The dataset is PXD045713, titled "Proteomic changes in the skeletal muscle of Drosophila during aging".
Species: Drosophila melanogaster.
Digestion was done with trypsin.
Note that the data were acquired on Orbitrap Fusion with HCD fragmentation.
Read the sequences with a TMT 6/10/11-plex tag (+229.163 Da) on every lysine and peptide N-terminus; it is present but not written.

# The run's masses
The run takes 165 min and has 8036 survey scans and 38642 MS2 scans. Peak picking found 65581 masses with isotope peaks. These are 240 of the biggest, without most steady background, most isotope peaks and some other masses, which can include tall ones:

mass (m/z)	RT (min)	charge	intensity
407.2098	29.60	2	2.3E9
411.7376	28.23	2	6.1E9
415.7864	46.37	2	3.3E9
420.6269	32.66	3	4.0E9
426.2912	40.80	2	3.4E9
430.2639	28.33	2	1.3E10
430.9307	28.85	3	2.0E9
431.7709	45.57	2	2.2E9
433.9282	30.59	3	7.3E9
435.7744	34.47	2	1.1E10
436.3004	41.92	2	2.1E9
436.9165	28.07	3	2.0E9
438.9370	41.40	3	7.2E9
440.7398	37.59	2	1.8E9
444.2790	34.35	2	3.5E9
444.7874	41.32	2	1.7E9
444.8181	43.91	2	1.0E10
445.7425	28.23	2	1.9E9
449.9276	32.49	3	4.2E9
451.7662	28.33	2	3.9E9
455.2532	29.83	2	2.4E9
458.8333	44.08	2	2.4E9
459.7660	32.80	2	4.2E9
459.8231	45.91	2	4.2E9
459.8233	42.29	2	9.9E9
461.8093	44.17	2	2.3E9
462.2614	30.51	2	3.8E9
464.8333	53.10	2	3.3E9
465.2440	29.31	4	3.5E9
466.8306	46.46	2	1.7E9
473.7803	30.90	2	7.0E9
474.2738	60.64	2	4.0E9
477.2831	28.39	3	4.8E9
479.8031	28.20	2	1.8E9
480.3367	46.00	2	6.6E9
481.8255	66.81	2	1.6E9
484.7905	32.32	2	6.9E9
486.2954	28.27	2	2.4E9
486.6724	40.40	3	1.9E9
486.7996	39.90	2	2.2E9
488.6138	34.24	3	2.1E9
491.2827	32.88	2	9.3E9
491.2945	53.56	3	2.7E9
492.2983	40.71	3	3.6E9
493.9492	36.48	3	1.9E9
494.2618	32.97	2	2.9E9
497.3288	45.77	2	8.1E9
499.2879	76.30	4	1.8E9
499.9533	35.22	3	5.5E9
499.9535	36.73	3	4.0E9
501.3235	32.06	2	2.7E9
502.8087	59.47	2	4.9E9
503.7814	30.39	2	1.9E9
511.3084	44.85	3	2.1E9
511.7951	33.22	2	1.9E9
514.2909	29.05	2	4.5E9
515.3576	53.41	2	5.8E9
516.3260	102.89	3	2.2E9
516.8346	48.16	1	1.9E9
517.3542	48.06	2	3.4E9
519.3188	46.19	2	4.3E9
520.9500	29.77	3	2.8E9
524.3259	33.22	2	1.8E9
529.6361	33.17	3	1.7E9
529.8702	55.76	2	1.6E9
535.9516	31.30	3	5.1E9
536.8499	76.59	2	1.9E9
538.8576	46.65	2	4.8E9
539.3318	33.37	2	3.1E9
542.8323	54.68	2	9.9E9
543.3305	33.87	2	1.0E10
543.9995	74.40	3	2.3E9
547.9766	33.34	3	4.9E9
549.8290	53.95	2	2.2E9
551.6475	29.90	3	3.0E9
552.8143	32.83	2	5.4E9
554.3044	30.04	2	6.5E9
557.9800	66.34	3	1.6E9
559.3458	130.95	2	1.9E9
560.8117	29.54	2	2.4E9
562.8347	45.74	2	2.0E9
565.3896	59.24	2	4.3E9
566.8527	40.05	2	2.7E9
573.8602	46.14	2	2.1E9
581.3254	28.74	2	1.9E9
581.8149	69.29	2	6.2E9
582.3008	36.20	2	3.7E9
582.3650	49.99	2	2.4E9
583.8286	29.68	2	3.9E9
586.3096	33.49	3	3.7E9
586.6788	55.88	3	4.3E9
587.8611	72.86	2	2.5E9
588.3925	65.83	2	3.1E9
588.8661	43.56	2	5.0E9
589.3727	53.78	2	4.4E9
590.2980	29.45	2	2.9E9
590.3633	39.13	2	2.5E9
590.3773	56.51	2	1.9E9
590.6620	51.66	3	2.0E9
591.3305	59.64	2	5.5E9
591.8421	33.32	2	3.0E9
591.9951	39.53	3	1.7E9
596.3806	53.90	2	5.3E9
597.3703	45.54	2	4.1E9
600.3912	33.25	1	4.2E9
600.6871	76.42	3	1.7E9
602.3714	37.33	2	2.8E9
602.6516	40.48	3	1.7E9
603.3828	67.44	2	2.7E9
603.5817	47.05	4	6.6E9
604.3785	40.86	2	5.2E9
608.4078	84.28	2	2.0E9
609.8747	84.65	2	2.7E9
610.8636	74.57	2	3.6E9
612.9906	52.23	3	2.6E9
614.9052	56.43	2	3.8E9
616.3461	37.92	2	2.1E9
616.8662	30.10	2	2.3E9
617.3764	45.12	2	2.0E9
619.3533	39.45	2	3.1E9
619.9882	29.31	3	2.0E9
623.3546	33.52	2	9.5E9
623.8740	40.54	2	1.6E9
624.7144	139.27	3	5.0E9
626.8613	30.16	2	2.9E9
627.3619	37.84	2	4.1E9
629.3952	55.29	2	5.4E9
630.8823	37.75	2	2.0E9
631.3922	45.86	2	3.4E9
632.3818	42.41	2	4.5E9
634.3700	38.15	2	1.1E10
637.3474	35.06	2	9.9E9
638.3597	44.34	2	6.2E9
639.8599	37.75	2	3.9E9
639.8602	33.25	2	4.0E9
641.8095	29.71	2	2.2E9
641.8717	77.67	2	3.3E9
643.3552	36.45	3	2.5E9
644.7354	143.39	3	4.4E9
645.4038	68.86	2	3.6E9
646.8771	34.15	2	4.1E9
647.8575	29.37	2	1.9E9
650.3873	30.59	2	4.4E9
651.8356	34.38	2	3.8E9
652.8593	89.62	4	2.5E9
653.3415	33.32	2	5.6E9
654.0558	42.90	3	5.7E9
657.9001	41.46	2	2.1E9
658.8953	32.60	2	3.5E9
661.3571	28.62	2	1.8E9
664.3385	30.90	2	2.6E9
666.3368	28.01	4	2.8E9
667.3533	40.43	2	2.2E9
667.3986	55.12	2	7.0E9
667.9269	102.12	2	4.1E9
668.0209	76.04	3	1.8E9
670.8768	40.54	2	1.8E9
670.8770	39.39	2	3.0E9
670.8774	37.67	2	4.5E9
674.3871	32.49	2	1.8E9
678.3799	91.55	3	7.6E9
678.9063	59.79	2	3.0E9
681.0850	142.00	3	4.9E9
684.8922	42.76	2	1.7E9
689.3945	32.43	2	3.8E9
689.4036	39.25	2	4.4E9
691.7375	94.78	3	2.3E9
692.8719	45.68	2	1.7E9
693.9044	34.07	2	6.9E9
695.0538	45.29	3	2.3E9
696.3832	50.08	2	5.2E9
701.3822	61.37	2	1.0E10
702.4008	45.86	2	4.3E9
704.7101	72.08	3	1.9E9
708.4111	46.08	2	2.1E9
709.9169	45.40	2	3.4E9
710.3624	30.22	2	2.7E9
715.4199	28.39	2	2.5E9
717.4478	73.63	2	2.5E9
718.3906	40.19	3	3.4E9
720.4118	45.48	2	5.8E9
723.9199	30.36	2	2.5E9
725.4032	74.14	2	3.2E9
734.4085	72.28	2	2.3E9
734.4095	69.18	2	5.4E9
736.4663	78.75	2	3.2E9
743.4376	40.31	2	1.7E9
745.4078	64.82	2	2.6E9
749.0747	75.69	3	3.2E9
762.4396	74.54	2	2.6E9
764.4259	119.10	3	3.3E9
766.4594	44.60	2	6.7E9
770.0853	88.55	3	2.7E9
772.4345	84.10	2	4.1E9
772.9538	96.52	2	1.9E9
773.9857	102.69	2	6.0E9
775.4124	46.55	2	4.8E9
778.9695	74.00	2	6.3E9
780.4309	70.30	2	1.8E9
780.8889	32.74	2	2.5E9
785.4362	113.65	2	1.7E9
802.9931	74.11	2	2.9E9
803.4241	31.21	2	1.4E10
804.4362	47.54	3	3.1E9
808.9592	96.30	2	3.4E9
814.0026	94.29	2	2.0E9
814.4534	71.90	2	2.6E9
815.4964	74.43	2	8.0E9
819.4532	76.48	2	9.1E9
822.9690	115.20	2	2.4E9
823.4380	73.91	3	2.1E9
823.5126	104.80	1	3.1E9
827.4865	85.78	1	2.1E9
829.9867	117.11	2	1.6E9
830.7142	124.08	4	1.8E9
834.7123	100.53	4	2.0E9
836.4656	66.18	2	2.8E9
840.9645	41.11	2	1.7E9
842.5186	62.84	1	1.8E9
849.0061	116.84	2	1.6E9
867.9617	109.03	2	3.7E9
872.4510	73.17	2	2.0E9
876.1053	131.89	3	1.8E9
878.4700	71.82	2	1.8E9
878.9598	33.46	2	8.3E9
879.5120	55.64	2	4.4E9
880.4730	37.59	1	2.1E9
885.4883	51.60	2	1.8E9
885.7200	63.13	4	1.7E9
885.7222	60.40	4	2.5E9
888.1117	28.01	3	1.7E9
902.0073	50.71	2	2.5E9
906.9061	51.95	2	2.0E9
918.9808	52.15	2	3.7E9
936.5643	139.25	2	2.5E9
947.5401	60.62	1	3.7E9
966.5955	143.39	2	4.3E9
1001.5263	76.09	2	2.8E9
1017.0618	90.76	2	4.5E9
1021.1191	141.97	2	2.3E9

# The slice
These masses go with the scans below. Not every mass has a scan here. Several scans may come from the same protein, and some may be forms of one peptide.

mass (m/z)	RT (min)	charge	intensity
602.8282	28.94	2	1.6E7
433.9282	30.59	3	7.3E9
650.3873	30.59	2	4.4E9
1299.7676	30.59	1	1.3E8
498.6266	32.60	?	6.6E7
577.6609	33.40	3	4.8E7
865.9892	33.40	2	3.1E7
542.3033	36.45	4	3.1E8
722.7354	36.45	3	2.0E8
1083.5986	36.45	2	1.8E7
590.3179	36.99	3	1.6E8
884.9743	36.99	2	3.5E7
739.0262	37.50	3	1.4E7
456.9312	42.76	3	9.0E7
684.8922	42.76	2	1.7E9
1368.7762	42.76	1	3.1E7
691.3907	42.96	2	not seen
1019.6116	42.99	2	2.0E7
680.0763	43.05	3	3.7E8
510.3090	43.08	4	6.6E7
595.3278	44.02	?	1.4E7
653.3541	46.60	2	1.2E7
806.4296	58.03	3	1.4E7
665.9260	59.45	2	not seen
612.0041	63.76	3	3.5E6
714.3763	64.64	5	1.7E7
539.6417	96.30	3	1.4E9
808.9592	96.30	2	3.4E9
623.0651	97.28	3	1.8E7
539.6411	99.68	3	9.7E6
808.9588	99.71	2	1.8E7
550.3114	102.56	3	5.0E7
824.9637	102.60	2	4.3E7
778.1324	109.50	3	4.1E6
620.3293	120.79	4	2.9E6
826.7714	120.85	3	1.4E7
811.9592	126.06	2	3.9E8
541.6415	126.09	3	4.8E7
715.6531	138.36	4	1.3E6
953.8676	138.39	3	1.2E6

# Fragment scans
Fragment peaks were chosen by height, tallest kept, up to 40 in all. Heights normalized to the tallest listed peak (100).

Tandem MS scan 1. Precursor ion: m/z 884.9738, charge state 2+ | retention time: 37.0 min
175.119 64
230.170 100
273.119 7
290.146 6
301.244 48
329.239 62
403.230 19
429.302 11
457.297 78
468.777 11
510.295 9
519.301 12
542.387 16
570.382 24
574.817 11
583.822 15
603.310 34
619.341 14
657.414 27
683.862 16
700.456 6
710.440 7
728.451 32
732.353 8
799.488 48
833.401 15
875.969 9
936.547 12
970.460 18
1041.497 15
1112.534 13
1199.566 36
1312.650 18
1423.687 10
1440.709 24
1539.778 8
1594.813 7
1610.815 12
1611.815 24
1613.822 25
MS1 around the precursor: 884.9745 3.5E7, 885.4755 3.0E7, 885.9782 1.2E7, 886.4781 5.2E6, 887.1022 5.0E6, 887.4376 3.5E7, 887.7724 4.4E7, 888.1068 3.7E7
Best hit: VQISAAHTEAEIDR
Est. probability: 0.99
From: 2-amino-3-ketobutyrate coenzyme A ligase, mitochondrial (Gcat, Q9VTN9)
Marked peaks: 175.12 = y1, 230.17 = whole tag, 273.12 = y2-NH3, 290.15 = y2, 301.24 = a1, 329.24 = b1, 403.23 = y3, 429.30 = a2, 457.30 = b2, 468.78 = b7 2+, 510.30 = b8-H2O 2+, 519.30 = b8 2+, 542.39 = a3, 570.38 = b3, 574.82 = b9-H2O 2+, 583.82 = b9 2+, 603.31 = y5, 619.34 = b10 2+, 657.41 = b4, 683.86 = b11 2+, 700.46 = a5, 710.44 = b5-H2O, 728.45 = b5, 732.35 = y6, 799.49 = b6, 833.40 = y7, 875.97 = p-H2O 2+, 936.55 = b7, 970.46 = y8, 1041.50 = y9, 1112.53 = y10, 1199.57 = y11, 1312.65 = y12, 1423.69 = y13-NH3, 1440.71 = y13

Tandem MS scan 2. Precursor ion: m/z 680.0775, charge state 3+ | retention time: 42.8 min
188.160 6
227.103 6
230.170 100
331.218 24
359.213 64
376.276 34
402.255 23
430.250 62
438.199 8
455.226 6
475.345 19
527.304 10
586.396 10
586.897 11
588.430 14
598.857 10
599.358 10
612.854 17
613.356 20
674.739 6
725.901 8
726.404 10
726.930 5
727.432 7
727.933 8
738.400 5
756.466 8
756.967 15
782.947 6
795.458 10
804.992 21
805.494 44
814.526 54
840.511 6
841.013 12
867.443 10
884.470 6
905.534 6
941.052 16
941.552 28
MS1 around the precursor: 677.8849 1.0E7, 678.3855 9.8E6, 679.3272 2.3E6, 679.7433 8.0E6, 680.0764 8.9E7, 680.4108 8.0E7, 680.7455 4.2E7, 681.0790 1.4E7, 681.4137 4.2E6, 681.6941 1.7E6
Best hit: EAPPNEKPEIVK
Est. probability: 0.99
From: 40S ribosomal protein S15 (RpS15, Q7JZW2)
Marked peaks: 227.10 = internal-PE, 230.17 = whole tag, 331.22 = a1, 359.21 = b1, 376.28 = y1, 402.26 = a2, 430.25 = b2, 438.20 = internal-PPNE, 475.35 = y2, 527.30 = b3, 586.40 = y6 2+, 586.90 = y6 2+ isotope, 588.43 = y3, 612.85 = b7 2+, 613.36 = b7 2+ isotope, 725.90 = b9 2+, 726.40 = b9 2+ isotope, 738.40 = b5, 756.47 = y9 2+, 756.97 = y9 2+ isotope, 795.46 = internal-PPNEK, 804.99 = y10 2+, 814.53 = y5, 840.51 = y11 2+, 867.44 = b6

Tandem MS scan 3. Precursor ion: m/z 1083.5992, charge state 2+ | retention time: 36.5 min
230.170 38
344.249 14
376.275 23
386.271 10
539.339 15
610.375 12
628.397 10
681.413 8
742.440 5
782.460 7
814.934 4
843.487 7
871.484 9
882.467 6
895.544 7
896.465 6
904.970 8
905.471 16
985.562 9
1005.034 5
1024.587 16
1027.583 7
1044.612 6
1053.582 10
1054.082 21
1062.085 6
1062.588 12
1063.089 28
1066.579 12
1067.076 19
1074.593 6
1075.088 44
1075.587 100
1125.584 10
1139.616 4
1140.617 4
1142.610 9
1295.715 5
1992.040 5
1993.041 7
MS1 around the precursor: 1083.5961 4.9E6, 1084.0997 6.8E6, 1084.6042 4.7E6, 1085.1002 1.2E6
Best hit: RLENERDELTAAYK
Est. probability: 0.99
From: Paramyosin, long form (Prm, P35415)
Marked peaks: 230.17 = whole tag, 376.28 = y1, 386.27 = b1, 539.34 = y2, 610.38 = y3, 628.40 = b3, 681.41 = y4, 742.44 = b4, 782.46 = y5, 843.49 = a5, 871.48 = b5, 895.54 = y6, 1024.59 = y7, 1027.58 = b6, 1074.59 = p-H2O 2+, 1075.09 = p-NH3 2+, 1075.59 = p-NH3 2+ isotope, 1125.58 = b7-NH3, 1139.62 = y8, 1140.62 = y8 isotope, 1142.61 = b7, 1295.72 = y9

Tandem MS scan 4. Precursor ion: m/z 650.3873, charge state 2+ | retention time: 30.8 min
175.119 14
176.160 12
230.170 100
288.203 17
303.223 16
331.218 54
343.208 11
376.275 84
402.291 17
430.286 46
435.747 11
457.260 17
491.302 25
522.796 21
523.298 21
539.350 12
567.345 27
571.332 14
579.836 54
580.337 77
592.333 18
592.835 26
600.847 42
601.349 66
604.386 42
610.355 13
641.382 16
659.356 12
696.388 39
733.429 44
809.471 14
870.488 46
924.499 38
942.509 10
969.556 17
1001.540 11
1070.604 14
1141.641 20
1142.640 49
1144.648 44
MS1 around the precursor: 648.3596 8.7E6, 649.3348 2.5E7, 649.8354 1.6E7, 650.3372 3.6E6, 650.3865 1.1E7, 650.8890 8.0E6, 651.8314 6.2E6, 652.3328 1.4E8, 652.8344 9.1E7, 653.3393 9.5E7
Best hit: TVHELDK
Est. probability: 0.99
From: Paramyosin, long form (Prm, P35415)
Marked peaks: 230.17 = whole tag, 303.22 = a1, 331.22 = b1, 376.28 = y1, 402.29 = a2, 430.29 = b2, 435.75 = y5 2+, 491.30 = y2, 539.35 = a3, 567.35 = b3, 604.39 = y3, 641.38 = p-H2O 2+, 696.39 = b4, 733.43 = y4, 809.47 = b5, 870.49 = y5, 924.50 = b6, 969.56 = y6

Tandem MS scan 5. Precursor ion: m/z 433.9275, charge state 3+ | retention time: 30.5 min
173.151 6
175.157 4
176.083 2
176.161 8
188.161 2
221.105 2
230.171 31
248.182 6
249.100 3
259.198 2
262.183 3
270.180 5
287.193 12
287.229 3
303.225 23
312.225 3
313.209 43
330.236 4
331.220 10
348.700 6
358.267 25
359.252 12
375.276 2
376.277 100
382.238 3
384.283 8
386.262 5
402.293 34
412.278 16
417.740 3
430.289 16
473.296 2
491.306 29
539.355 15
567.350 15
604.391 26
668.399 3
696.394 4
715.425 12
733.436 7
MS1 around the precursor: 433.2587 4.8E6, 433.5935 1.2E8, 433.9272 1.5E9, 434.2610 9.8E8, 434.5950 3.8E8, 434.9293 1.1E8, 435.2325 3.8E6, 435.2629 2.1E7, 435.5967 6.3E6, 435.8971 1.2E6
Same neutral mass as scan 4, in a different charge state and at about the same time. Shared peaks include that scan's b1, b2, b3, b4, y1, y2, y3 and y4.
Best hit: TVHELDK
Est. probability: 0.99
From: Paramyosin, long form (Prm, P35415)
Marked peaks: 230.17 = whole tag, 303.23 = a1, 331.22 = b1, 348.70 = b4 2+, 358.27 = y1-H2O, 359.25 = y1-NH3, 376.28 = y1, 402.29 = a2, 412.28 = b2-H2O, 430.29 = b2, 473.30 = y2-H2O, 491.31 = y2, 539.36 = a3, 567.35 = b3, 604.39 = y3, 668.40 = a4, 696.39 = b4, 715.43 = y4-H2O, 733.44 = y4

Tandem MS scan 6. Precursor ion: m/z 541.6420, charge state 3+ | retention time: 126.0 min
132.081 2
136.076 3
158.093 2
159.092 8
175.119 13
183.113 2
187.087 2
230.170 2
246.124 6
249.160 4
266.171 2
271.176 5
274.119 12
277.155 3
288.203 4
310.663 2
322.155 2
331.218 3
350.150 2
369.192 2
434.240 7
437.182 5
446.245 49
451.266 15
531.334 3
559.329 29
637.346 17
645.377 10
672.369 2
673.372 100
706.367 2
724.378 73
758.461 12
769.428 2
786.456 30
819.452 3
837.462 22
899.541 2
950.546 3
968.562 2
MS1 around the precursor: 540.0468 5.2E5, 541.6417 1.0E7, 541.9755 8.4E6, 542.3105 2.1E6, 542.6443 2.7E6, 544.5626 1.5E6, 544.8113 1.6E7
Best hit: TDINLLSWYLR
Est. probability: 0.99
From: Isoform E of Uncharacterized protein CG45076 (CG45076, C0HK92-2)
Marked peaks: 136.08 = immonium Y, 158.09 = y1-NH3, 159.09 = immonium W, 175.12 = y1, 230.17 = whole tag, 246.12 = internal-SW-CO, 249.16 = internal-YL-CO, 271.18 = y2-NH3, 274.12 = internal-SW, 277.16 = internal-YL, 288.20 = y2, 310.66 = y4-NH3 2+, 322.16 = internal-WY-CO, 331.22 = b1, 350.15 = internal-WY, 434.24 = y3-NH3, 437.18 = internal-SWY, 446.25 = b2, 451.27 = y3, 531.33 = a3, 559.33 = b3, 637.35 = y4, 645.38 = a4, 673.37 = b4, 706.37 = y5-H2O, 724.38 = y5, 758.46 = a5, 769.43 = b5-NH3, 786.46 = b5, 819.45 = y6-H2O, 837.46 = y6, 899.54 = b6, 950.55 = y7, 968.56 = b7-H2O

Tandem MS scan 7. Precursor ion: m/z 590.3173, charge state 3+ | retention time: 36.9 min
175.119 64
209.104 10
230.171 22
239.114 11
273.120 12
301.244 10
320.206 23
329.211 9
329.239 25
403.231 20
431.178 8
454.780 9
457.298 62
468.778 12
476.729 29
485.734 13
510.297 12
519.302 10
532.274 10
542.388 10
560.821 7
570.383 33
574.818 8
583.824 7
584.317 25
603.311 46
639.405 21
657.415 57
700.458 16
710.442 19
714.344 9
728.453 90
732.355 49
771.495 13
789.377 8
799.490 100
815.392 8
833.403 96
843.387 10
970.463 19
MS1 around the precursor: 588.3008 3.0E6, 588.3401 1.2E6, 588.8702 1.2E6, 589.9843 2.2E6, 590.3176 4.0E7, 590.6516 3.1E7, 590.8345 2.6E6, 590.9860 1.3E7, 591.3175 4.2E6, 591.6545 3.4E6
Same neutral mass as scan 1, at another charge and at about the same time. Shared peaks include scan 1's b8 2+, b9 2+, y1, y3, y5, y6, y7 and y8.
Best hit: VQISAAHTEAEIDR
Est. probability: 0.99
From: 2-amino-3-ketobutyrate coenzyme A ligase, mitochondrial (Gcat, Q9VTN9)
Marked peaks: 175.12 = y1, 209.10 = internal-AH, 230.17 = whole tag, 239.11 = internal-HT, 273.12 = y2-NH3, 301.24 = a1, 329.24 = b1, 403.23 = y3, 431.18 = internal-TEAE, 457.30 = b2, 468.78 = b7 2+, 476.73 = y8-H2O 2+, 485.73 = y8 2+, 510.30 = b8-H2O 2+, 519.30 = b8 2+, 532.27 = y4, 542.39 = a3, 570.38 = b3, 574.82 = b9-H2O 2+, 583.82 = b9 2+, 584.32 = p-H2O 3+, 603.31 = y5, 639.41 = b4-H2O, 657.42 = b4, 700.46 = a5, 710.44 = b5-H2O, 714.34 = y6-H2O, 728.45 = b5, 732.36 = y6, 771.50 = a6, 799.49 = b6, 815.39 = y7-H2O, 833.40 = y7, 970.46 = y8

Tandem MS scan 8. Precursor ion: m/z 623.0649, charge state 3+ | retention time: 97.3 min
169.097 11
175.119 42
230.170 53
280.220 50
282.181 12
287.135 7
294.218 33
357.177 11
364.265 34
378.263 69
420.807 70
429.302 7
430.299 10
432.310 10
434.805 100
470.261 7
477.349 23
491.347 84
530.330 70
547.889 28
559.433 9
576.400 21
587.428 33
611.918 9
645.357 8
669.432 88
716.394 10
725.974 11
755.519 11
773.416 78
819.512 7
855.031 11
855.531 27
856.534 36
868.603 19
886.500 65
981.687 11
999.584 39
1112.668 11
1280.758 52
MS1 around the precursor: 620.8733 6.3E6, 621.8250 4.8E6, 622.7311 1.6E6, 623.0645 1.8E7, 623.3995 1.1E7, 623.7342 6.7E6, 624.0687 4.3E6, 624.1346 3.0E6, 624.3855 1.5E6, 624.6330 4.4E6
Best hit: KPAIIIGADLLER
Est. probability: 0.99
From: NADH-ubiquinone oxidoreductase 75 kDa subunit, mitochondrial (ND-75, Q94511)
Marked peaks: 169.10 = internal-PA, 175.12 = y1, 230.17 = whole tag, 282.18 = internal-PAI, 287.14 = y2-NH3, 294.22 = b1 2+, 357.18 = internal-IGAD, 378.26 = b3 2+, 434.81 = b4 2+, 491.35 = b5 2+, 530.33 = y4, 547.89 = b6 2+, 559.43 = a1, 576.40 = b7 2+, 587.43 = b1, 611.92 = b8 2+, 645.36 = y5, 669.43 = b9 2+, 716.39 = y6, 725.97 = b10 2+, 755.52 = b3, 773.42 = y7, 868.60 = b4, 886.50 = y8, 981.69 = b5, 999.58 = y9, 1112.67 = y10, 1280.76 = y12

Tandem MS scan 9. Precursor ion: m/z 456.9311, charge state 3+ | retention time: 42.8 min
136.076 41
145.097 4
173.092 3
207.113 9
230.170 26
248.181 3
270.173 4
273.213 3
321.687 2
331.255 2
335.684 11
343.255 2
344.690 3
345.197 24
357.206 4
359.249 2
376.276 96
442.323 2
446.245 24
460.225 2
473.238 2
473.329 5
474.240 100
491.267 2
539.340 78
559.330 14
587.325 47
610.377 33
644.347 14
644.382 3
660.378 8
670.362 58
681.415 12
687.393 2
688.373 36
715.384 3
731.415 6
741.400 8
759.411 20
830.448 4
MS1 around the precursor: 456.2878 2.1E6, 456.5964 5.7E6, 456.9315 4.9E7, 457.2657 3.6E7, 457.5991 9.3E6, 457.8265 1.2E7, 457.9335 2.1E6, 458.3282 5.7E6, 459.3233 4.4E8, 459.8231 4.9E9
Compared with scan 3, the neutral mass is about 797.41 Da lighter. The peaks in common include scan 3's y1, y2, y3 and y4. Moved by the same mass: that scan's b7 to 345.20 (b1 here).
Best hit: DELTAAYK
Est. probability: 0.99
From: Paramyosin, long form (Prm, P35415)
Marked peaks: 136.08 = immonium Y, 145.10 = internal-TA-CO, 173.09 = internal-TA, 230.17 = whole tag, 270.17 = y2 2+, 345.20 = b1, 359.25 = y1-NH3, 376.28 = y1, 446.25 = a2, 474.24 = b2, 539.34 = y2, 559.33 = a3, 587.33 = b3, 610.38 = y3, 660.38 = a4, 670.36 = b4-H2O, 681.42 = y4, 688.37 = b4, 731.42 = a5, 741.40 = b5-H2O, 759.41 = b5, 830.45 = b6

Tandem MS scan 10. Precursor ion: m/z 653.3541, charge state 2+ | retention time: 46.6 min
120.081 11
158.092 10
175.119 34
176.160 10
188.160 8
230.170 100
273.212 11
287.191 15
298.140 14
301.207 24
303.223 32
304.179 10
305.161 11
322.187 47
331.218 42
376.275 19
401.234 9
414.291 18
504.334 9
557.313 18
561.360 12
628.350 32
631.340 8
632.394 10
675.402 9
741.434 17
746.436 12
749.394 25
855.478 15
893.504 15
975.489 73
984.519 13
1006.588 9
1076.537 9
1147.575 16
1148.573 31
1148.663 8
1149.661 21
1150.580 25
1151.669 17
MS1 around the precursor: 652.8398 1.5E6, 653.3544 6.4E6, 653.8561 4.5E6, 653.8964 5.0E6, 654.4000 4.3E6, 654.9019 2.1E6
Best hit: TPEALNEFR
Est. probability: 0.99
From: RING-type E3 ubiquitin transferase (CG11414, Q8IGT4)
Marked peaks: 120.08 = immonium F, 158.09 = y1-NH3, 175.12 = y1, 230.17 = whole tag, 298.14 = internal-PEA, 303.22 = a1, 304.18 = y2-H2O, 305.16 = y2-NH3, 322.19 = y2, 331.22 = b1, 557.31 = b3, 628.35 = b4, 741.43 = b5, 749.39 = y6, 855.48 = b6, 975.49 = y8, 984.52 = b7
Probable second peptide in the scan: ALFNGAQK, charge 2, m/z 653.90; its peaks: 376.28 = y1, 414.29 = b2, 504.33 = y2, 561.36 = b3, 632.39 = y4, 675.40 = b4, 746.44 = y5, 893.50 = y6, 1006.59 = y7

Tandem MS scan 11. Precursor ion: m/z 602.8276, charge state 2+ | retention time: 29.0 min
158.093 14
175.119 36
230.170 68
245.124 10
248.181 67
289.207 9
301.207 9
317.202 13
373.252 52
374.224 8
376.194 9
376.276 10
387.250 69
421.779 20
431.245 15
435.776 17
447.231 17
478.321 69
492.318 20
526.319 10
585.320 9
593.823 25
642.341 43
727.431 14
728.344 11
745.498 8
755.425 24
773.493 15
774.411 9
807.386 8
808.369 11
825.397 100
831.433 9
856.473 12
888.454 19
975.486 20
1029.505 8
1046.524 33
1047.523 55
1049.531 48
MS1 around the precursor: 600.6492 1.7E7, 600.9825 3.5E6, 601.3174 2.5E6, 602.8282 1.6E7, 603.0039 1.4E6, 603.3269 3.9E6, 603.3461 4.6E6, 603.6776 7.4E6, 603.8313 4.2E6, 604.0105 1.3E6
Best hit: SGGPGGLTSSR
Est. probability: 0.99
From: LMBR1 domain-containing protein 2 homolog (CG8135, Q8MRQ4)
Marked peaks: 158.09 = y1-NH3, 175.12 = y1, 230.17 = whole tag, 245.12 = y2-NH3, 289.21 = a1, 317.20 = b1, 374.22 = b2, 431.25 = b3, 585.32 = b5, 593.82 = p-H2O 2+, 642.34 = b6, 727.43 = a7, 755.43 = b7, 774.41 = y8, 831.43 = y9, 856.47 = b8, 888.45 = y10

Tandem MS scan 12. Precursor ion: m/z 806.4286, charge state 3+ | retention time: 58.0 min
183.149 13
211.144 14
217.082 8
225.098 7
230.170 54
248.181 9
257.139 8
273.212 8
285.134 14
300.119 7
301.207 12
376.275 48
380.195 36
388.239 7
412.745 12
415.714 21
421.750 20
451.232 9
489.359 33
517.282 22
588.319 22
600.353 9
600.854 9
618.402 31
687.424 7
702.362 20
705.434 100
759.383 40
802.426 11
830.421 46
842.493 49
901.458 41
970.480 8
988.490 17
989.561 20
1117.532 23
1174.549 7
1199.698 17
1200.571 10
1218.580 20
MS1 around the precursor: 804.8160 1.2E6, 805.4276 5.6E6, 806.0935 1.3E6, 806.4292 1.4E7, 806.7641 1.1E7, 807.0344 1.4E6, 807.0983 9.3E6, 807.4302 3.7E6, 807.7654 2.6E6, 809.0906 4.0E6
Best hit: ASEANGAASETPLFHSELK
Est. probability: 0.99
From: Eukaryotic translation initiation factor 2D (eIF2D, Q9NG60)
Marked peaks: 183.15 = internal-PL-CO, 211.14 = internal-PL, 217.08 = internal-SE, 225.10 = internal-HS, 230.17 = whole tag, 257.14 = internal-FH-CO, 273.21 = a1, 285.13 = internal-FH, 301.21 = b1, 376.28 = y1, 388.24 = b2, 412.75 = y5-H2O 2+, 421.75 = y5 2+, 489.36 = y2, 517.28 = b3, 588.32 = b4, 600.35 = y8 2+, 600.85 = y8 2+ isotope, 618.40 = y3, 687.42 = y4-H2O, 702.36 = b5, 705.43 = y4, 759.38 = b6, 802.43 = a7, 830.42 = b7, 842.49 = y5, 901.46 = b8, 970.48 = b9-H2O, 988.49 = b9, 989.56 = y6, 1117.53 = b10, 1199.70 = y8, 1200.57 = b11-H2O, 1218.58 = b11

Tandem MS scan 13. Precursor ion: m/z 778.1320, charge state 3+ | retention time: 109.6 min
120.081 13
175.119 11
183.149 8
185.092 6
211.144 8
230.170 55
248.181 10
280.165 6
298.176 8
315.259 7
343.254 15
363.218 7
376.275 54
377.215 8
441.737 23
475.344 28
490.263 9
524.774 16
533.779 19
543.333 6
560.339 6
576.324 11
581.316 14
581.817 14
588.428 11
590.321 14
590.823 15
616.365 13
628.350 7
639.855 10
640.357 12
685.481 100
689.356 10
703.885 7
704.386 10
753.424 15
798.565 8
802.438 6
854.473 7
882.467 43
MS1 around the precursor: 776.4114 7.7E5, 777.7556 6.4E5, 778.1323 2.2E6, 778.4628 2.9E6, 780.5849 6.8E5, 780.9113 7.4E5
Best hit: LWSHEPSLVQQIPLVK
Est. probability: 0.99
From: Eukaryotic translation initiation factor 2D (eIF2D, Q9NG60)
Marked peaks: 183.15 = internal-IP-CO, 185.09 = internal-PS, 211.14 = internal-IP, 230.17 = whole tag, 280.17 = internal-PSL-H2O, 298.18 = internal-PSL, 315.26 = a1, 343.25 = b1, 376.28 = y1, 377.22 = b4 2+, 441.74 = b5 2+, 475.34 = y2, 490.26 = b6 2+, 524.77 = b7-H2O 2+, 533.78 = b7 2+, 581.32 = b8-H2O 2+, 581.82 = b8-H2O 2+ isotope, 588.43 = y3, 590.32 = b8 2+, 590.82 = b8 2+ isotope, 616.37 = b3, 639.86 = b9 2+, 640.36 = b9 2+ isotope, 685.48 = y4, 703.89 = b10 2+, 704.39 = b10 2+ isotope, 753.42 = b4, 798.57 = y5, 854.47 = a5, 882.47 = b5

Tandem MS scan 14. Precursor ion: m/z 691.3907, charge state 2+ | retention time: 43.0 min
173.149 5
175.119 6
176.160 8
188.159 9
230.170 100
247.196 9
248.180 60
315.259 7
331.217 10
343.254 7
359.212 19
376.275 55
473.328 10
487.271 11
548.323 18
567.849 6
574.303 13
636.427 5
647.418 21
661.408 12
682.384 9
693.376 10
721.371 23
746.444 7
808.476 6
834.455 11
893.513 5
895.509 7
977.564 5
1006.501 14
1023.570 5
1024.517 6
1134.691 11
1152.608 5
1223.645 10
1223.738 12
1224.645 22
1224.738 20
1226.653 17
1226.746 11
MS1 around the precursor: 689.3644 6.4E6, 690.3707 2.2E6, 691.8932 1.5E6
Best hit: EQSFIGDK
Est. probability: 0.99
From: IP21282p (CG14398, Q59DY1)
Marked peaks: 230.17 = whole tag, 331.22 = a1, 359.21 = b1, 376.28 = y1, 487.27 = b2, 548.32 = y3, 574.30 = b3, 661.41 = y4, 682.38 = p-H2O 2+, 693.38 = a4, 721.37 = b4, 808.48 = y5, 834.46 = b5, 895.51 = y6, 1006.50 = b7, 1023.57 = y7

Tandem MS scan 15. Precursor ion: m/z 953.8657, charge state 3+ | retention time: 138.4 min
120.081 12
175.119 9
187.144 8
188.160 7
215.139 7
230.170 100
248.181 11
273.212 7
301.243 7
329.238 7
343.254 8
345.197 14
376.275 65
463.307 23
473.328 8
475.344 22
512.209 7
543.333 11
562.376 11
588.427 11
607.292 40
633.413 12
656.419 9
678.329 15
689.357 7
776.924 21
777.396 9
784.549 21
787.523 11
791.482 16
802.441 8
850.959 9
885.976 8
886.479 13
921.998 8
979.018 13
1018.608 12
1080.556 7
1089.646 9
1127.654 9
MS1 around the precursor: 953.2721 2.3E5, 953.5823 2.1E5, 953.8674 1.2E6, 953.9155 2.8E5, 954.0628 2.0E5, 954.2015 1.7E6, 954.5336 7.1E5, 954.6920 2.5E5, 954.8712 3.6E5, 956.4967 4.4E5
Best hit: DFDAVGFVKDFAAGGISAAVSK
Est. probability: 0.99
From: ADP,ATP carrier protein (sesB, Q26365)
Marked peaks: 120.08 = immonium F, 230.17 = whole tag, 345.20 = b1, 376.28 = y1, 463.31 = y2, 562.38 = y3, 607.29 = b3, 633.41 = y4, 678.33 = b4, 776.92 = b10 2+, 777.40 = b5, 791.48 = y6, 885.98 = b12 2+, 886.48 = b12 2+ isotope, 1018.61 = y9, 1080.56 = b8, 1089.65 = y10

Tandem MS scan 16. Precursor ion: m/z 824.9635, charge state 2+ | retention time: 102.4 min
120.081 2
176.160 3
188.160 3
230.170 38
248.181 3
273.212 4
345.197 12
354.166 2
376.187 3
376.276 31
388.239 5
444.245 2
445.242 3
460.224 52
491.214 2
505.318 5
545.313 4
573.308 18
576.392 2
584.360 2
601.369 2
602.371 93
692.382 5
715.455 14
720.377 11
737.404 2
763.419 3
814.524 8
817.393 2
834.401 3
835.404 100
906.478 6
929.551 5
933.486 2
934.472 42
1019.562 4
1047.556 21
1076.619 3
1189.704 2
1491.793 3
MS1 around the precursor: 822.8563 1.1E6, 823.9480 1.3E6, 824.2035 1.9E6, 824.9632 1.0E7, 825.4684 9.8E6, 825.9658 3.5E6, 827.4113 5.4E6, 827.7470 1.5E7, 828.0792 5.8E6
Best hit: DDLFDVIPEK
Est. probability: 0.99
From: Density-regulated protein homolog (DENR, Q9VX98)
Marked peaks: 120.08 = immonium F, 230.17 = whole tag, 345.20 = b1, 376.19 = internal-DLF, 376.28 = y1, 460.22 = b2, 491.21 = internal-DLFD, 505.32 = y2, 545.31 = a3, 573.31 = b3, 584.36 = y3-H2O, 602.37 = y3, 692.38 = a4, 715.46 = y4, 720.38 = b4, 814.52 = y5, 817.39 = b5-H2O, 835.40 = b5, 906.48 = a6, 929.55 = y6, 934.47 = b6, 1019.56 = a7, 1047.56 = b7, 1076.62 = y7, 1189.70 = y8

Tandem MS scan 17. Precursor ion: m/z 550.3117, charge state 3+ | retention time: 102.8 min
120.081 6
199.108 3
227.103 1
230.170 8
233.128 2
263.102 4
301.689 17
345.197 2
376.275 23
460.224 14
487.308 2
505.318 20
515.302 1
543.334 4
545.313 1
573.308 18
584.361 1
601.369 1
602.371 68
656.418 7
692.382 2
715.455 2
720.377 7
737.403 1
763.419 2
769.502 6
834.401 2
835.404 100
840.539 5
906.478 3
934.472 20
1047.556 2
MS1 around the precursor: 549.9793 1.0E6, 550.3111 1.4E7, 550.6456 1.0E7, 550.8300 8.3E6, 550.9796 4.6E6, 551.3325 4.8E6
The same neutral mass as scan 16, in a different charge state and at about the same time. Shared peaks include that scan's b4, b5, b6, b7, y1, y2, y3 and y4.
Best hit: DDLFDVIPEK
Est. probability: 0.99
From: Density-regulated protein homolog (DENR, Q9VX98)
Marked peaks: 120.08 = immonium F, 199.11 = internal-PE-CO, 227.10 = internal-PE, 230.17 = whole tag, 263.10 = internal-FD, 301.69 = y3 2+, 345.20 = b1, 376.28 = y1, 460.22 = b2, 487.31 = y2-H2O, 505.32 = y2, 545.31 = a3, 573.31 = b3, 584.36 = y3-H2O, 602.37 = y3, 692.38 = a4, 715.46 = y4, 720.38 = b4, 835.40 = b5, 906.48 = a6, 934.47 = b6, 1047.56 = b7

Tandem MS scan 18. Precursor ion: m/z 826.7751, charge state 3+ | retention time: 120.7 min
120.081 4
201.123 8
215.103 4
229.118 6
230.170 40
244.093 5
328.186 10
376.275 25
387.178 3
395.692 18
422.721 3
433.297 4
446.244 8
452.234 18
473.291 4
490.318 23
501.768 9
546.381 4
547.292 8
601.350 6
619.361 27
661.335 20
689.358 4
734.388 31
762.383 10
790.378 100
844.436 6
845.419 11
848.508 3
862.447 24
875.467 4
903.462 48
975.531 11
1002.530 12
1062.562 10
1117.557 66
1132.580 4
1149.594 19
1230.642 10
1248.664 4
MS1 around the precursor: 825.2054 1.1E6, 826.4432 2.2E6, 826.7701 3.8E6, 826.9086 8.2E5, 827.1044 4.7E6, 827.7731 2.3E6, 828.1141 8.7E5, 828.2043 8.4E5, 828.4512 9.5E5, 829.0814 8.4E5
Best hit: SETNELVDLVSSLQDENK
Est. probability: 0.90
From: RILP-like protein homolog (Rilpl, O76878)
Marked peaks: 201.12 = internal-SL, 215.10 = internal-VD, 229.12 = internal-DL, 230.17 = whole tag, 244.09 = internal-NE, 328.19 = internal-LVD, 376.28 = y1, 422.72 = y5-H2O 2+, 446.24 = b2, 473.29 = y2-NH3, 490.32 = y2, 547.29 = b3, 601.35 = y3-H2O, 619.36 = y3, 661.34 = b4, 734.39 = y4, 762.38 = a5, 790.38 = b5, 844.44 = y5-H2O, 845.42 = y5-NH3, 862.45 = y5, 875.47 = a6, 903.46 = b6, 975.53 = y6, 1002.53 = b7, 1062.56 = y7, 1117.56 = b8, 1149.59 = y8, 1230.64 = b9, 1248.66 = y9

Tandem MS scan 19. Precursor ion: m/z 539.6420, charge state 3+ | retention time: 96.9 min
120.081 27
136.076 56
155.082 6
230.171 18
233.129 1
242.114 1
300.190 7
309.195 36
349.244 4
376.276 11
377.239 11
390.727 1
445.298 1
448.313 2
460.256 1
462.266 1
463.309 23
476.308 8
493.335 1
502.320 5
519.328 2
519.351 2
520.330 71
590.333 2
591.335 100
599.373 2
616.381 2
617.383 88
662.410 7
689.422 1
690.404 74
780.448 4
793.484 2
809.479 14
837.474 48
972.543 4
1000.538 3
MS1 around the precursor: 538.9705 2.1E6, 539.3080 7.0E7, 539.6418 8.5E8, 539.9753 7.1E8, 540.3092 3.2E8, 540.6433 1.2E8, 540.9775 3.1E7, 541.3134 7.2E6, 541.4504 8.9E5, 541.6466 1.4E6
Best hit: FVDVFYPGSK
Est. probability: 0.99
From: Glycerol-3-phosphate dehydrogenase [NAD(+)], cytoplasmic (Gpdh1, P13706)
Marked peaks: 120.08 = immonium F, 136.08 = immonium Y, 155.08 = internal-PG, 230.17 = whole tag, 242.11 = internal-PGS, 300.19 = y4-H2O 2+, 309.20 = y4 2+, 349.24 = a1, 376.28 = y1, 377.24 = b1, 390.73 = y5 2+, 445.30 = y2-H2O, 448.31 = a2, 463.31 = y2, 476.31 = b2, 502.32 = y3-H2O, 520.33 = y3, 591.34 = b3, 599.37 = y4-H2O, 617.38 = y4, 662.41 = a4, 690.40 = b4, 780.45 = y5, 809.48 = a5, 837.47 = b5, 972.54 = a6, 1000.54 = b6

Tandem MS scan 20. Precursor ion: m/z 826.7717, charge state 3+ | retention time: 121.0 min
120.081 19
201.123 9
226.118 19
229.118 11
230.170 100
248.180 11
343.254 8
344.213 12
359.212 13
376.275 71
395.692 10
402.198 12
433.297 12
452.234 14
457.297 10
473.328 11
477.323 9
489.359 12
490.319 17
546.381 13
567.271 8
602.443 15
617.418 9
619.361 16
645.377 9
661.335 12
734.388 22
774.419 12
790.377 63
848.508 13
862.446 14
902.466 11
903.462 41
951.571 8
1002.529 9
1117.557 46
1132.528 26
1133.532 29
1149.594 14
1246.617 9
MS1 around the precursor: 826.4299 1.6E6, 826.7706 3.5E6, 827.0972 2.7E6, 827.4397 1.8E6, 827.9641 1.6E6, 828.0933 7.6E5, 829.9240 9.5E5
The same precursor as scan 18 and at about the same time. Recurring here: that scan's b7, b8, y1, y2, y3, y4, y5 and y8.
Best hit: SETNELVDLVSSLQDENK
Est. probability: 0.99
From: RILP-like protein homolog (Rilpl, O76878)
Marked peaks: 201.12 = internal-SL, 229.12 = internal-DL, 230.17 = whole tag, 376.28 = y1, 490.32 = y2, 619.36 = y3, 661.34 = b4, 734.39 = y4, 790.38 = b5, 862.45 = y5, 903.46 = b6, 1002.53 = b7, 1117.56 = b8, 1149.59 = y8

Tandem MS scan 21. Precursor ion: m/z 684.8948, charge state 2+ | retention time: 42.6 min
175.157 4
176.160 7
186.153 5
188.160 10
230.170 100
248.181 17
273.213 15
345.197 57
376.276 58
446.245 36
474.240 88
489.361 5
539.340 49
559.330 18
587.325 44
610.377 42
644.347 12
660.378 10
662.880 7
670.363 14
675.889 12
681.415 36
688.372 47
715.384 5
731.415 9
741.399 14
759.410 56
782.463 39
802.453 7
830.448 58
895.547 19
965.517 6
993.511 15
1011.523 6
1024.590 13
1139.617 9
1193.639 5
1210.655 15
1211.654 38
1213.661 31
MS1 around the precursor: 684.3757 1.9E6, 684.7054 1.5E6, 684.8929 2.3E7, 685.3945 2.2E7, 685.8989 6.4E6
The same neutral mass as scan 9, in a different charge state and at about the same time. Shared peaks include that scan's b3, b4, b5, b6, y1, y2, y3 and y4.
Best hit: DELTAAYK
Est. probability: 0.99
From: Paramyosin, long form (Prm, P35415)
Marked peaks: 230.17 = whole tag, 345.20 = b1, 376.28 = y1, 446.25 = a2, 474.24 = b2, 539.34 = y2, 559.33 = a3, 587.33 = b3, 610.38 = y3, 660.38 = a4, 670.36 = b4-H2O, 675.89 = p-H2O 2+, 681.42 = y4, 688.37 = b4, 731.42 = a5, 741.40 = b5-H2O, 759.41 = b5, 782.46 = y5, 802.45 = a6, 830.45 = b6, 895.55 = y6, 965.52 = a7, 993.51 = b7, 1024.59 = y7

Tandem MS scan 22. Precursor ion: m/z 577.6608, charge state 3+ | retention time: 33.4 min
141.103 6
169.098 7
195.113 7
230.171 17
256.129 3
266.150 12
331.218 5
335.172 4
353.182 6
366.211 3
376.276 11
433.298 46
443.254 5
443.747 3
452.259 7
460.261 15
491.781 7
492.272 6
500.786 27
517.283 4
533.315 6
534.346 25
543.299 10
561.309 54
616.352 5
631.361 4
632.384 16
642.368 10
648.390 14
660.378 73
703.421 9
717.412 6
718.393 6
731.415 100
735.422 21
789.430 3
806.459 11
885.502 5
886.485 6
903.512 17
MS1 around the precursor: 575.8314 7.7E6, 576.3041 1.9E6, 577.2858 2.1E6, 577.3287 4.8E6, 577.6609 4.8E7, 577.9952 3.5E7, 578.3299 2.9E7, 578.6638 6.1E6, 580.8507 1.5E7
Best hit: TETVAPPASNTGK
Est. probability: 0.99
From: Flapper, isoform A (flap, Q9W294)
Marked peaks: 141.10 = internal-AP-CO, 169.10 = internal-AP, 195.11 = internal-PP, 230.17 = whole tag, 256.13 = internal-PAS, 266.15 = internal-APP, 331.22 = b1, 353.18 = internal-PPAS, 376.28 = y1, 433.30 = y2, 443.25 = y7-H2O 2+, 443.75 = y7-NH3 2+, 452.26 = y7 2+, 460.26 = b2, 491.78 = y8-H2O 2+, 492.27 = y8-NH3 2+, 500.79 = y8 2+, 533.32 = a3, 534.35 = y3, 543.30 = b3-H2O, 561.31 = b3, 631.36 = y4-NH3, 632.38 = a4, 642.37 = b4-H2O, 648.39 = y4, 660.38 = b4, 703.42 = a5, 717.41 = y5-H2O, 718.39 = y5-NH3, 731.42 = b5, 735.42 = y5, 789.43 = y6-NH3, 806.46 = y6, 885.50 = y7-H2O, 886.49 = y7-NH3, 903.51 = y7

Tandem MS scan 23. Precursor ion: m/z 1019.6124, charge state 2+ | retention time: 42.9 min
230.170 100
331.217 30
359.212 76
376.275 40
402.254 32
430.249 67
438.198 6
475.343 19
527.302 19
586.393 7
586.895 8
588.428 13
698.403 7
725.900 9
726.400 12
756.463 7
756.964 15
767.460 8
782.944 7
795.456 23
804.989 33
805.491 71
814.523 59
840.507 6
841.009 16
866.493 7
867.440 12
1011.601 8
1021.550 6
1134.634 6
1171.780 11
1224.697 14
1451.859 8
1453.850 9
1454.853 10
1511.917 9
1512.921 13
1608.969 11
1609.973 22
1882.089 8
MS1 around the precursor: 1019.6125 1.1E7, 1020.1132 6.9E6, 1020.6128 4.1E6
Same neutral mass as scan 2, at another charge and at about the same time. Shared peaks include that scan's y1, y2, y3, y5, y6 2+, y9 2+, y10 2+ and y11 2+.
Best hit: EAPPNEKPEIVK
Est. probability: 0.99
From: 40S ribosomal protein S15 (RpS15, Q7JZW2)
Marked peaks: 230.17 = whole tag, 331.22 = a1, 359.21 = b1, 376.28 = y1, 402.25 = a2, 430.25 = b2, 438.20 = internal-PPNE, 475.34 = y2, 527.30 = b3, 586.39 = y6 2+, 586.90 = y6 2+ isotope, 588.43 = y3, 698.40 = internal-PNEK, 725.90 = b9 2+, 726.40 = b9 2+ isotope, 756.46 = y9 2+, 795.46 = internal-PPNEK, 804.99 = y10 2+, 814.52 = y5, 840.51 = y11 2+, 867.44 = b6, 1171.78 = y6, 1224.70 = b7, 1511.92 = y9, 1512.92 = y9 isotope, 1608.97 = y10, 1609.97 = y10 isotope

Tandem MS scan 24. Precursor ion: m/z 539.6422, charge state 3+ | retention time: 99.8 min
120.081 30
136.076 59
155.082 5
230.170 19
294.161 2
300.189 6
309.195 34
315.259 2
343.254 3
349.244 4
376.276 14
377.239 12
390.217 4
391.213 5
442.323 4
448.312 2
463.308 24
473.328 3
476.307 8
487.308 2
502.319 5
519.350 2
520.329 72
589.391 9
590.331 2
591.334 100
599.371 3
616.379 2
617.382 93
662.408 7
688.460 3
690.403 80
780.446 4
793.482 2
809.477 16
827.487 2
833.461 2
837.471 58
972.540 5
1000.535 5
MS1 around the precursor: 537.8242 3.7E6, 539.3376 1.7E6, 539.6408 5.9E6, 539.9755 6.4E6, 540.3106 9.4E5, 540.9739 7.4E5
Same precursor as scan 19, but 3 min later. Shared peaks include scan 19's b5, b6, y1, y2, y3, y4, y4 2+ and y5.
Best hit: FVDVFYPGSK
Est. probability: 0.99
From: Glycerol-3-phosphate dehydrogenase [NAD(+)], cytoplasmic (Gpdh1, P13706)
Marked peaks: 120.08 = immonium F, 136.08 = immonium Y, 155.08 = internal-PG, 230.17 = whole tag, 300.19 = y4-H2O 2+, 309.20 = y4 2+, 349.24 = a1, 376.28 = y1, 377.24 = b1, 448.31 = a2, 463.31 = y2, 476.31 = b2, 502.32 = y3-H2O, 520.33 = y3, 591.33 = b3, 599.37 = y4-H2O, 617.38 = y4, 662.41 = a4, 690.40 = b4, 780.45 = y5, 809.48 = a5, 837.47 = b5, 972.54 = a6, 1000.54 = b6

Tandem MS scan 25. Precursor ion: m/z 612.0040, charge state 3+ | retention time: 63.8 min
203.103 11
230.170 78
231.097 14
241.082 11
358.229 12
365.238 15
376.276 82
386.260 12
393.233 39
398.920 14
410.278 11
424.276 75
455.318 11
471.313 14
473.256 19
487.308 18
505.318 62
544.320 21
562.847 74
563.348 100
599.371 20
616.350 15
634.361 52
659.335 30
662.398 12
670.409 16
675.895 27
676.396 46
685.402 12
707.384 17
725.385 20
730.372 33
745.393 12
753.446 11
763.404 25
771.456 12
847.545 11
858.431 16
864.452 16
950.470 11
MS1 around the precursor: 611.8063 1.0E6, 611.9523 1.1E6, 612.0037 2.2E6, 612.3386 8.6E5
Best hit: QLQATLDQYAVAQR
Est. probability: 0.99
From: Paramyosin, long form (Prm, P35415)
Marked peaks: 230.17 = whole tag, 358.23 = b1, 471.31 = b2, 544.32 = y5, 599.37 = b3, 670.41 = b4, 707.38 = y6, 753.45 = b5-H2O, 771.46 = b5, 950.47 = y8

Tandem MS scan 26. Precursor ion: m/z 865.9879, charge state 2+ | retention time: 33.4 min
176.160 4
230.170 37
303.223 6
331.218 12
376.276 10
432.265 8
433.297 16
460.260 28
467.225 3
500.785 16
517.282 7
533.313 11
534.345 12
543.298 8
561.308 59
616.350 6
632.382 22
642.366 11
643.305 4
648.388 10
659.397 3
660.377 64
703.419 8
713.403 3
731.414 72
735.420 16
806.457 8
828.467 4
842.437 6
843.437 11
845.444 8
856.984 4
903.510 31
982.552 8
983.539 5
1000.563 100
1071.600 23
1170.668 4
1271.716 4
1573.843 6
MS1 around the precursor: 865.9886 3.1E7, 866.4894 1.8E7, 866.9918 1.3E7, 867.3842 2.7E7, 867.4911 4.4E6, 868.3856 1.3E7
The same neutral mass as scan 22, in a different charge state and at about the same time. Shared peaks include scan 22's y1, y2, y3, y4, y5, y6, y7 and y8 2+.
Best hit: TETVAPPASNTGK
Est. probability: 0.99
From: Flapper, isoform A (flap, Q9W294)
Marked peaks: 230.17 = whole tag, 303.22 = a1, 331.22 = b1, 376.28 = y1, 432.27 = a2, 433.30 = y2, 460.26 = b2, 467.23 = internal-PPASN, 500.79 = y8 2+, 533.31 = a3, 534.35 = y3, 543.30 = b3-H2O, 561.31 = b3, 632.38 = a4, 642.37 = b4-H2O, 648.39 = y4, 660.38 = b4, 703.42 = a5, 713.40 = b5-H2O, 731.41 = b5, 735.42 = y5, 806.46 = y6, 828.47 = b6, 856.98 = p-H2O 2+, 903.51 = y7, 982.55 = y8-H2O, 983.54 = y8-NH3, 1000.56 = y8, 1071.60 = y9, 1170.67 = y10, 1271.72 = y11

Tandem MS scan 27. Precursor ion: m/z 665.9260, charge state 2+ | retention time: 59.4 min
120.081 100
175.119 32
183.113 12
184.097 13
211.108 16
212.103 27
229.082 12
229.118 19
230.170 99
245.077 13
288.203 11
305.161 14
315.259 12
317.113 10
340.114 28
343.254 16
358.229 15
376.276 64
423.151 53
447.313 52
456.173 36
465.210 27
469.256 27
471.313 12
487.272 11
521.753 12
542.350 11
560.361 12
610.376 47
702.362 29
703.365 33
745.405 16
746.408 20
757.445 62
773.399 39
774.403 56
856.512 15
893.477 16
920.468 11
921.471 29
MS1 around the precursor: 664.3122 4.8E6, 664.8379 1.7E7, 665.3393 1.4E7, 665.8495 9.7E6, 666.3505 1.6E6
Best hit: LQALSNVK
Est. probability: 0.90
From: IP21282p (CG14398, Q59DY1)
Marked peaks: 230.17 = whole tag, 315.26 = a1, 343.25 = b1, 376.28 = y1, 471.31 = b2, 542.35 = b3, 856.51 = b6

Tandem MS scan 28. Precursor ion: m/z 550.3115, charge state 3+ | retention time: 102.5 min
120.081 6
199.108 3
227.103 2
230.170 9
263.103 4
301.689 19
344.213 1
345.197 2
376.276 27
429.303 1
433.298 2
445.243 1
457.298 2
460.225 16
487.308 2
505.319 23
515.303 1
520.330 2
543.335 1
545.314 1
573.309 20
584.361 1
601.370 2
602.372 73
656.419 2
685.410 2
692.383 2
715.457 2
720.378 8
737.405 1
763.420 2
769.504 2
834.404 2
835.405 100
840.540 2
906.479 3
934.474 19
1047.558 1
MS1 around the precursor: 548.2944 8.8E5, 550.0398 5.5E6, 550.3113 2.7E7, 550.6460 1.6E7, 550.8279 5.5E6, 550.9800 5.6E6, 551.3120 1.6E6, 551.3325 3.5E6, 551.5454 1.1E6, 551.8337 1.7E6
The same neutral mass as scan 16, at another charge and at about the same time. Recurring here: that scan's b4, b5, b6, b7, y1, y2, y3 and y4.
Best hit: DDLFDVIPEK
Est. probability: 0.99
From: Density-regulated protein homolog (DENR, Q9VX98)
Marked peaks: 120.08 = immonium F, 199.11 = internal-PE-CO, 227.10 = internal-PE, 230.17 = whole tag, 263.10 = internal-FD, 301.69 = y3 2+, 345.20 = b1, 376.28 = y1, 460.23 = b2, 487.31 = y2-H2O, 505.32 = y2, 545.31 = a3, 573.31 = b3, 584.36 = y3-H2O, 602.37 = y3, 692.38 = a4, 715.46 = y4, 720.38 = b4, 835.41 = b5, 906.48 = a6, 934.47 = b6, 1047.56 = b7

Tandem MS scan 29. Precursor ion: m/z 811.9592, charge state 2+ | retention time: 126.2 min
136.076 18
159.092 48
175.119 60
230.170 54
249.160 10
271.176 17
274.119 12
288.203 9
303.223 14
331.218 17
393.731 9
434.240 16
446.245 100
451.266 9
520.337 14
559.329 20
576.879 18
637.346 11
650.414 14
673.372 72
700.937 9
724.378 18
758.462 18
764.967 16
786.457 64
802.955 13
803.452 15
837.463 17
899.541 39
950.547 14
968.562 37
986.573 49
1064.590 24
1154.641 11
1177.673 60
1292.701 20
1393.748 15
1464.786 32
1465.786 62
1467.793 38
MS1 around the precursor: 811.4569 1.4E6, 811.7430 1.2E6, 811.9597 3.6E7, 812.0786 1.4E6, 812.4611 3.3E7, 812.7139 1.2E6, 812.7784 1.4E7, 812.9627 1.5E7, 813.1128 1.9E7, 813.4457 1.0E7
The same neutral mass as scan 6, at another charge and at about the same time. The peaks in common include that scan's b6, y1, y2, y3, y4, y5, y6 and y7.
Best hit: TDINLLSWYLR
Est. probability: 0.99
From: Isoform E of Uncharacterized protein CG45076 (CG45076, C0HK92-2)
Marked peaks: 136.08 = immonium Y, 159.09 = immonium W, 175.12 = y1, 230.17 = whole tag, 271.18 = y2-NH3, 274.12 = internal-SW, 288.20 = y2, 303.22 = a1, 331.22 = b1, 434.24 = y3-NH3, 446.25 = b2, 451.27 = y3, 559.33 = b3, 637.35 = y4, 673.37 = b4, 724.38 = y5, 758.46 = a5, 786.46 = b5, 802.96 = p-H2O 2+, 803.45 = p-NH3 2+, 837.46 = y6, 899.54 = b6, 950.55 = y7, 968.56 = b7-H2O, 986.57 = b7, 1064.59 = y8, 1154.64 = b8-H2O, 1177.67 = y9, 1292.70 = y10

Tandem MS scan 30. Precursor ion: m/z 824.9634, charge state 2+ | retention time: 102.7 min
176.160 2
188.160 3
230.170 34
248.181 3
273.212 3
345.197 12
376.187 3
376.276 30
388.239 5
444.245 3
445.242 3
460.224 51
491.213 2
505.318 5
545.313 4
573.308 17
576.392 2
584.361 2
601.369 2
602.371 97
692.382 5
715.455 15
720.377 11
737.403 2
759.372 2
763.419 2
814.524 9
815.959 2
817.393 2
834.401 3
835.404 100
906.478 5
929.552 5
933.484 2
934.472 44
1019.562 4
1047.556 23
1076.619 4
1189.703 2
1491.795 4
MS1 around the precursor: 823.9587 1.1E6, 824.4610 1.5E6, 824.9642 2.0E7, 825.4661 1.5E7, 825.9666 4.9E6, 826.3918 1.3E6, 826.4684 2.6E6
Same precursor as scan 16 and at about the same time. Recurring here: scan 16's y1, y2, y3, y4, y5, y6, y7 and y8.
Best hit: DDLFDVIPEK
Est. probability: 0.99
From: Density-regulated protein homolog (DENR, Q9VX98)
Marked peaks: 230.17 = whole tag, 345.20 = b1, 376.19 = internal-DLF, 376.28 = y1, 460.22 = b2, 491.21 = internal-DLFD, 505.32 = y2, 545.31 = a3, 573.31 = b3, 584.36 = y3-H2O, 602.37 = y3, 692.38 = a4, 715.46 = y4, 720.38 = b4, 814.52 = y5, 815.96 = p-H2O 2+, 817.39 = b5-H2O, 835.40 = b5, 906.48 = a6, 929.55 = y6, 934.47 = b6, 1019.56 = a7, 1047.56 = b7, 1076.62 = y7, 1189.70 = y8

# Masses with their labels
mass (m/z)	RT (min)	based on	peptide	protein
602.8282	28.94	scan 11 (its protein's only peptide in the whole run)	SGGPGGLTSSR	CG8135 (rests on one peptide)
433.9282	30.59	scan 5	TVHELDK	Prm
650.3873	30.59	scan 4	TVHELDK	Prm
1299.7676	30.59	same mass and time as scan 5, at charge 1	TVHELDK	Prm
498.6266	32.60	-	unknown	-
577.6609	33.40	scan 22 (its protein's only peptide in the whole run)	TETVAPPASNTGK	flap (rests on one peptide)
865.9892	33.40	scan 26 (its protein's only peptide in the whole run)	TETVAPPASNTGK	flap (rests on one peptide)
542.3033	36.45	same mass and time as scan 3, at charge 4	RLENERDELTAAYK	Prm
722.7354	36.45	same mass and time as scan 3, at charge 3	RLENERDELTAAYK	Prm
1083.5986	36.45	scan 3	RLENERDELTAAYK	Prm
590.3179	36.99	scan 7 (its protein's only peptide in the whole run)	VQISAAHTEAEIDR	Gcat (rests on one peptide)
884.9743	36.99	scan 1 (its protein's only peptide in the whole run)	VQISAAHTEAEIDR	Gcat (rests on one peptide)
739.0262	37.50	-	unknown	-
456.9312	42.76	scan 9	DELTAAYK	Prm
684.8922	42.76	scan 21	DELTAAYK	Prm
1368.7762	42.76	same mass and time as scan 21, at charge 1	DELTAAYK	Prm
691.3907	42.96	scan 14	EQSFIGDK	IP21282p (Q59DY1)
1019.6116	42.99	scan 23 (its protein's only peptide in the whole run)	EAPPNEKPEIVK	RpS15 (rests on one peptide)
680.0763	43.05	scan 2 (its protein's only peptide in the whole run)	EAPPNEKPEIVK	RpS15 (rests on one peptide)
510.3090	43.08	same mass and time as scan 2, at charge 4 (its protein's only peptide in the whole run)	EAPPNEKPEIVK	RpS15 (rests on one peptide)
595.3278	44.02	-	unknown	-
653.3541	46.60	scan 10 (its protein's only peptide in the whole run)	TPEALNEFR	RING-type E3 ubiquitin transferase (Q8IGT4) (rests on one peptide)
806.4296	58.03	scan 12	ASEANGAASETPLFHSELK	eIF2D
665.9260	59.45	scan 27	LQALSNVK	IP21282p (Q59DY1)
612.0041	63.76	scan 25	QLQATLDQYAVAQR	Prm
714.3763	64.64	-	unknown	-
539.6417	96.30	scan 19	FVDVFYPGSK	Gpdh1
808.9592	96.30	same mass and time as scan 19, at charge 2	FVDVFYPGSK	Gpdh1
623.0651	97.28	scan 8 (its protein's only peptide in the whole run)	KPAIIIGADLLER	ND-75 (rests on one peptide)
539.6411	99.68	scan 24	FVDVFYPGSK	Gpdh1
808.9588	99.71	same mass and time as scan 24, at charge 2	FVDVFYPGSK	Gpdh1
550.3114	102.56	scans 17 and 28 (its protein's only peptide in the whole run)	DDLFDVIPEK	DENR (rests on one peptide)
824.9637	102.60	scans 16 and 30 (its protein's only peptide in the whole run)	DDLFDVIPEK	DENR (rests on one peptide)
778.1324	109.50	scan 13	LWSHEPSLVQQIPLVK	eIF2D
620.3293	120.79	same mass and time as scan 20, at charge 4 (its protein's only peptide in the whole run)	SETNELVDLVSSLQDENK	Rilpl (rests on one peptide)
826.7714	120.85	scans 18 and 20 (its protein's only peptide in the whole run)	SETNELVDLVSSLQDENK	Rilpl (rests on one peptide)
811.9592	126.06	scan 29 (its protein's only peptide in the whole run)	TDINLLSWYLR	Isoform E of Uncharacterized protein CG45076 (C0HK92-2) (rests on one peptide)
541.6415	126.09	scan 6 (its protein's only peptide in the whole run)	TDINLLSWYLR	Isoform E of Uncharacterized protein CG45076 (C0HK92-2) (rests on one peptide)
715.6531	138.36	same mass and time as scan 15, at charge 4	DFDAVGFVKDFAAGGISAAVSK	sesB
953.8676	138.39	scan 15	DFDAVGFVKDFAAGGISAAVSK	sesB

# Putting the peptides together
- Scans 3, 4, 5, 9, 21 and 25: 4 peptides of Paramyosin, long form (Prm, P35415). These scans cover residues 413-419, 461-474 and 593-606 of its 879 residues.
- Scans 12 and 13: 2 peptides of Eukaryotic translation initiation factor 2D (eIF2D, Q9NG60). These scans cover residues 177-192 and 355-373 of its 563 residues.
- Scans 14 and 27: 2 peptides of IP21282p (CG14398, Q59DY1). These scans cover residues 93-100 and 203-210 of its 389 residues.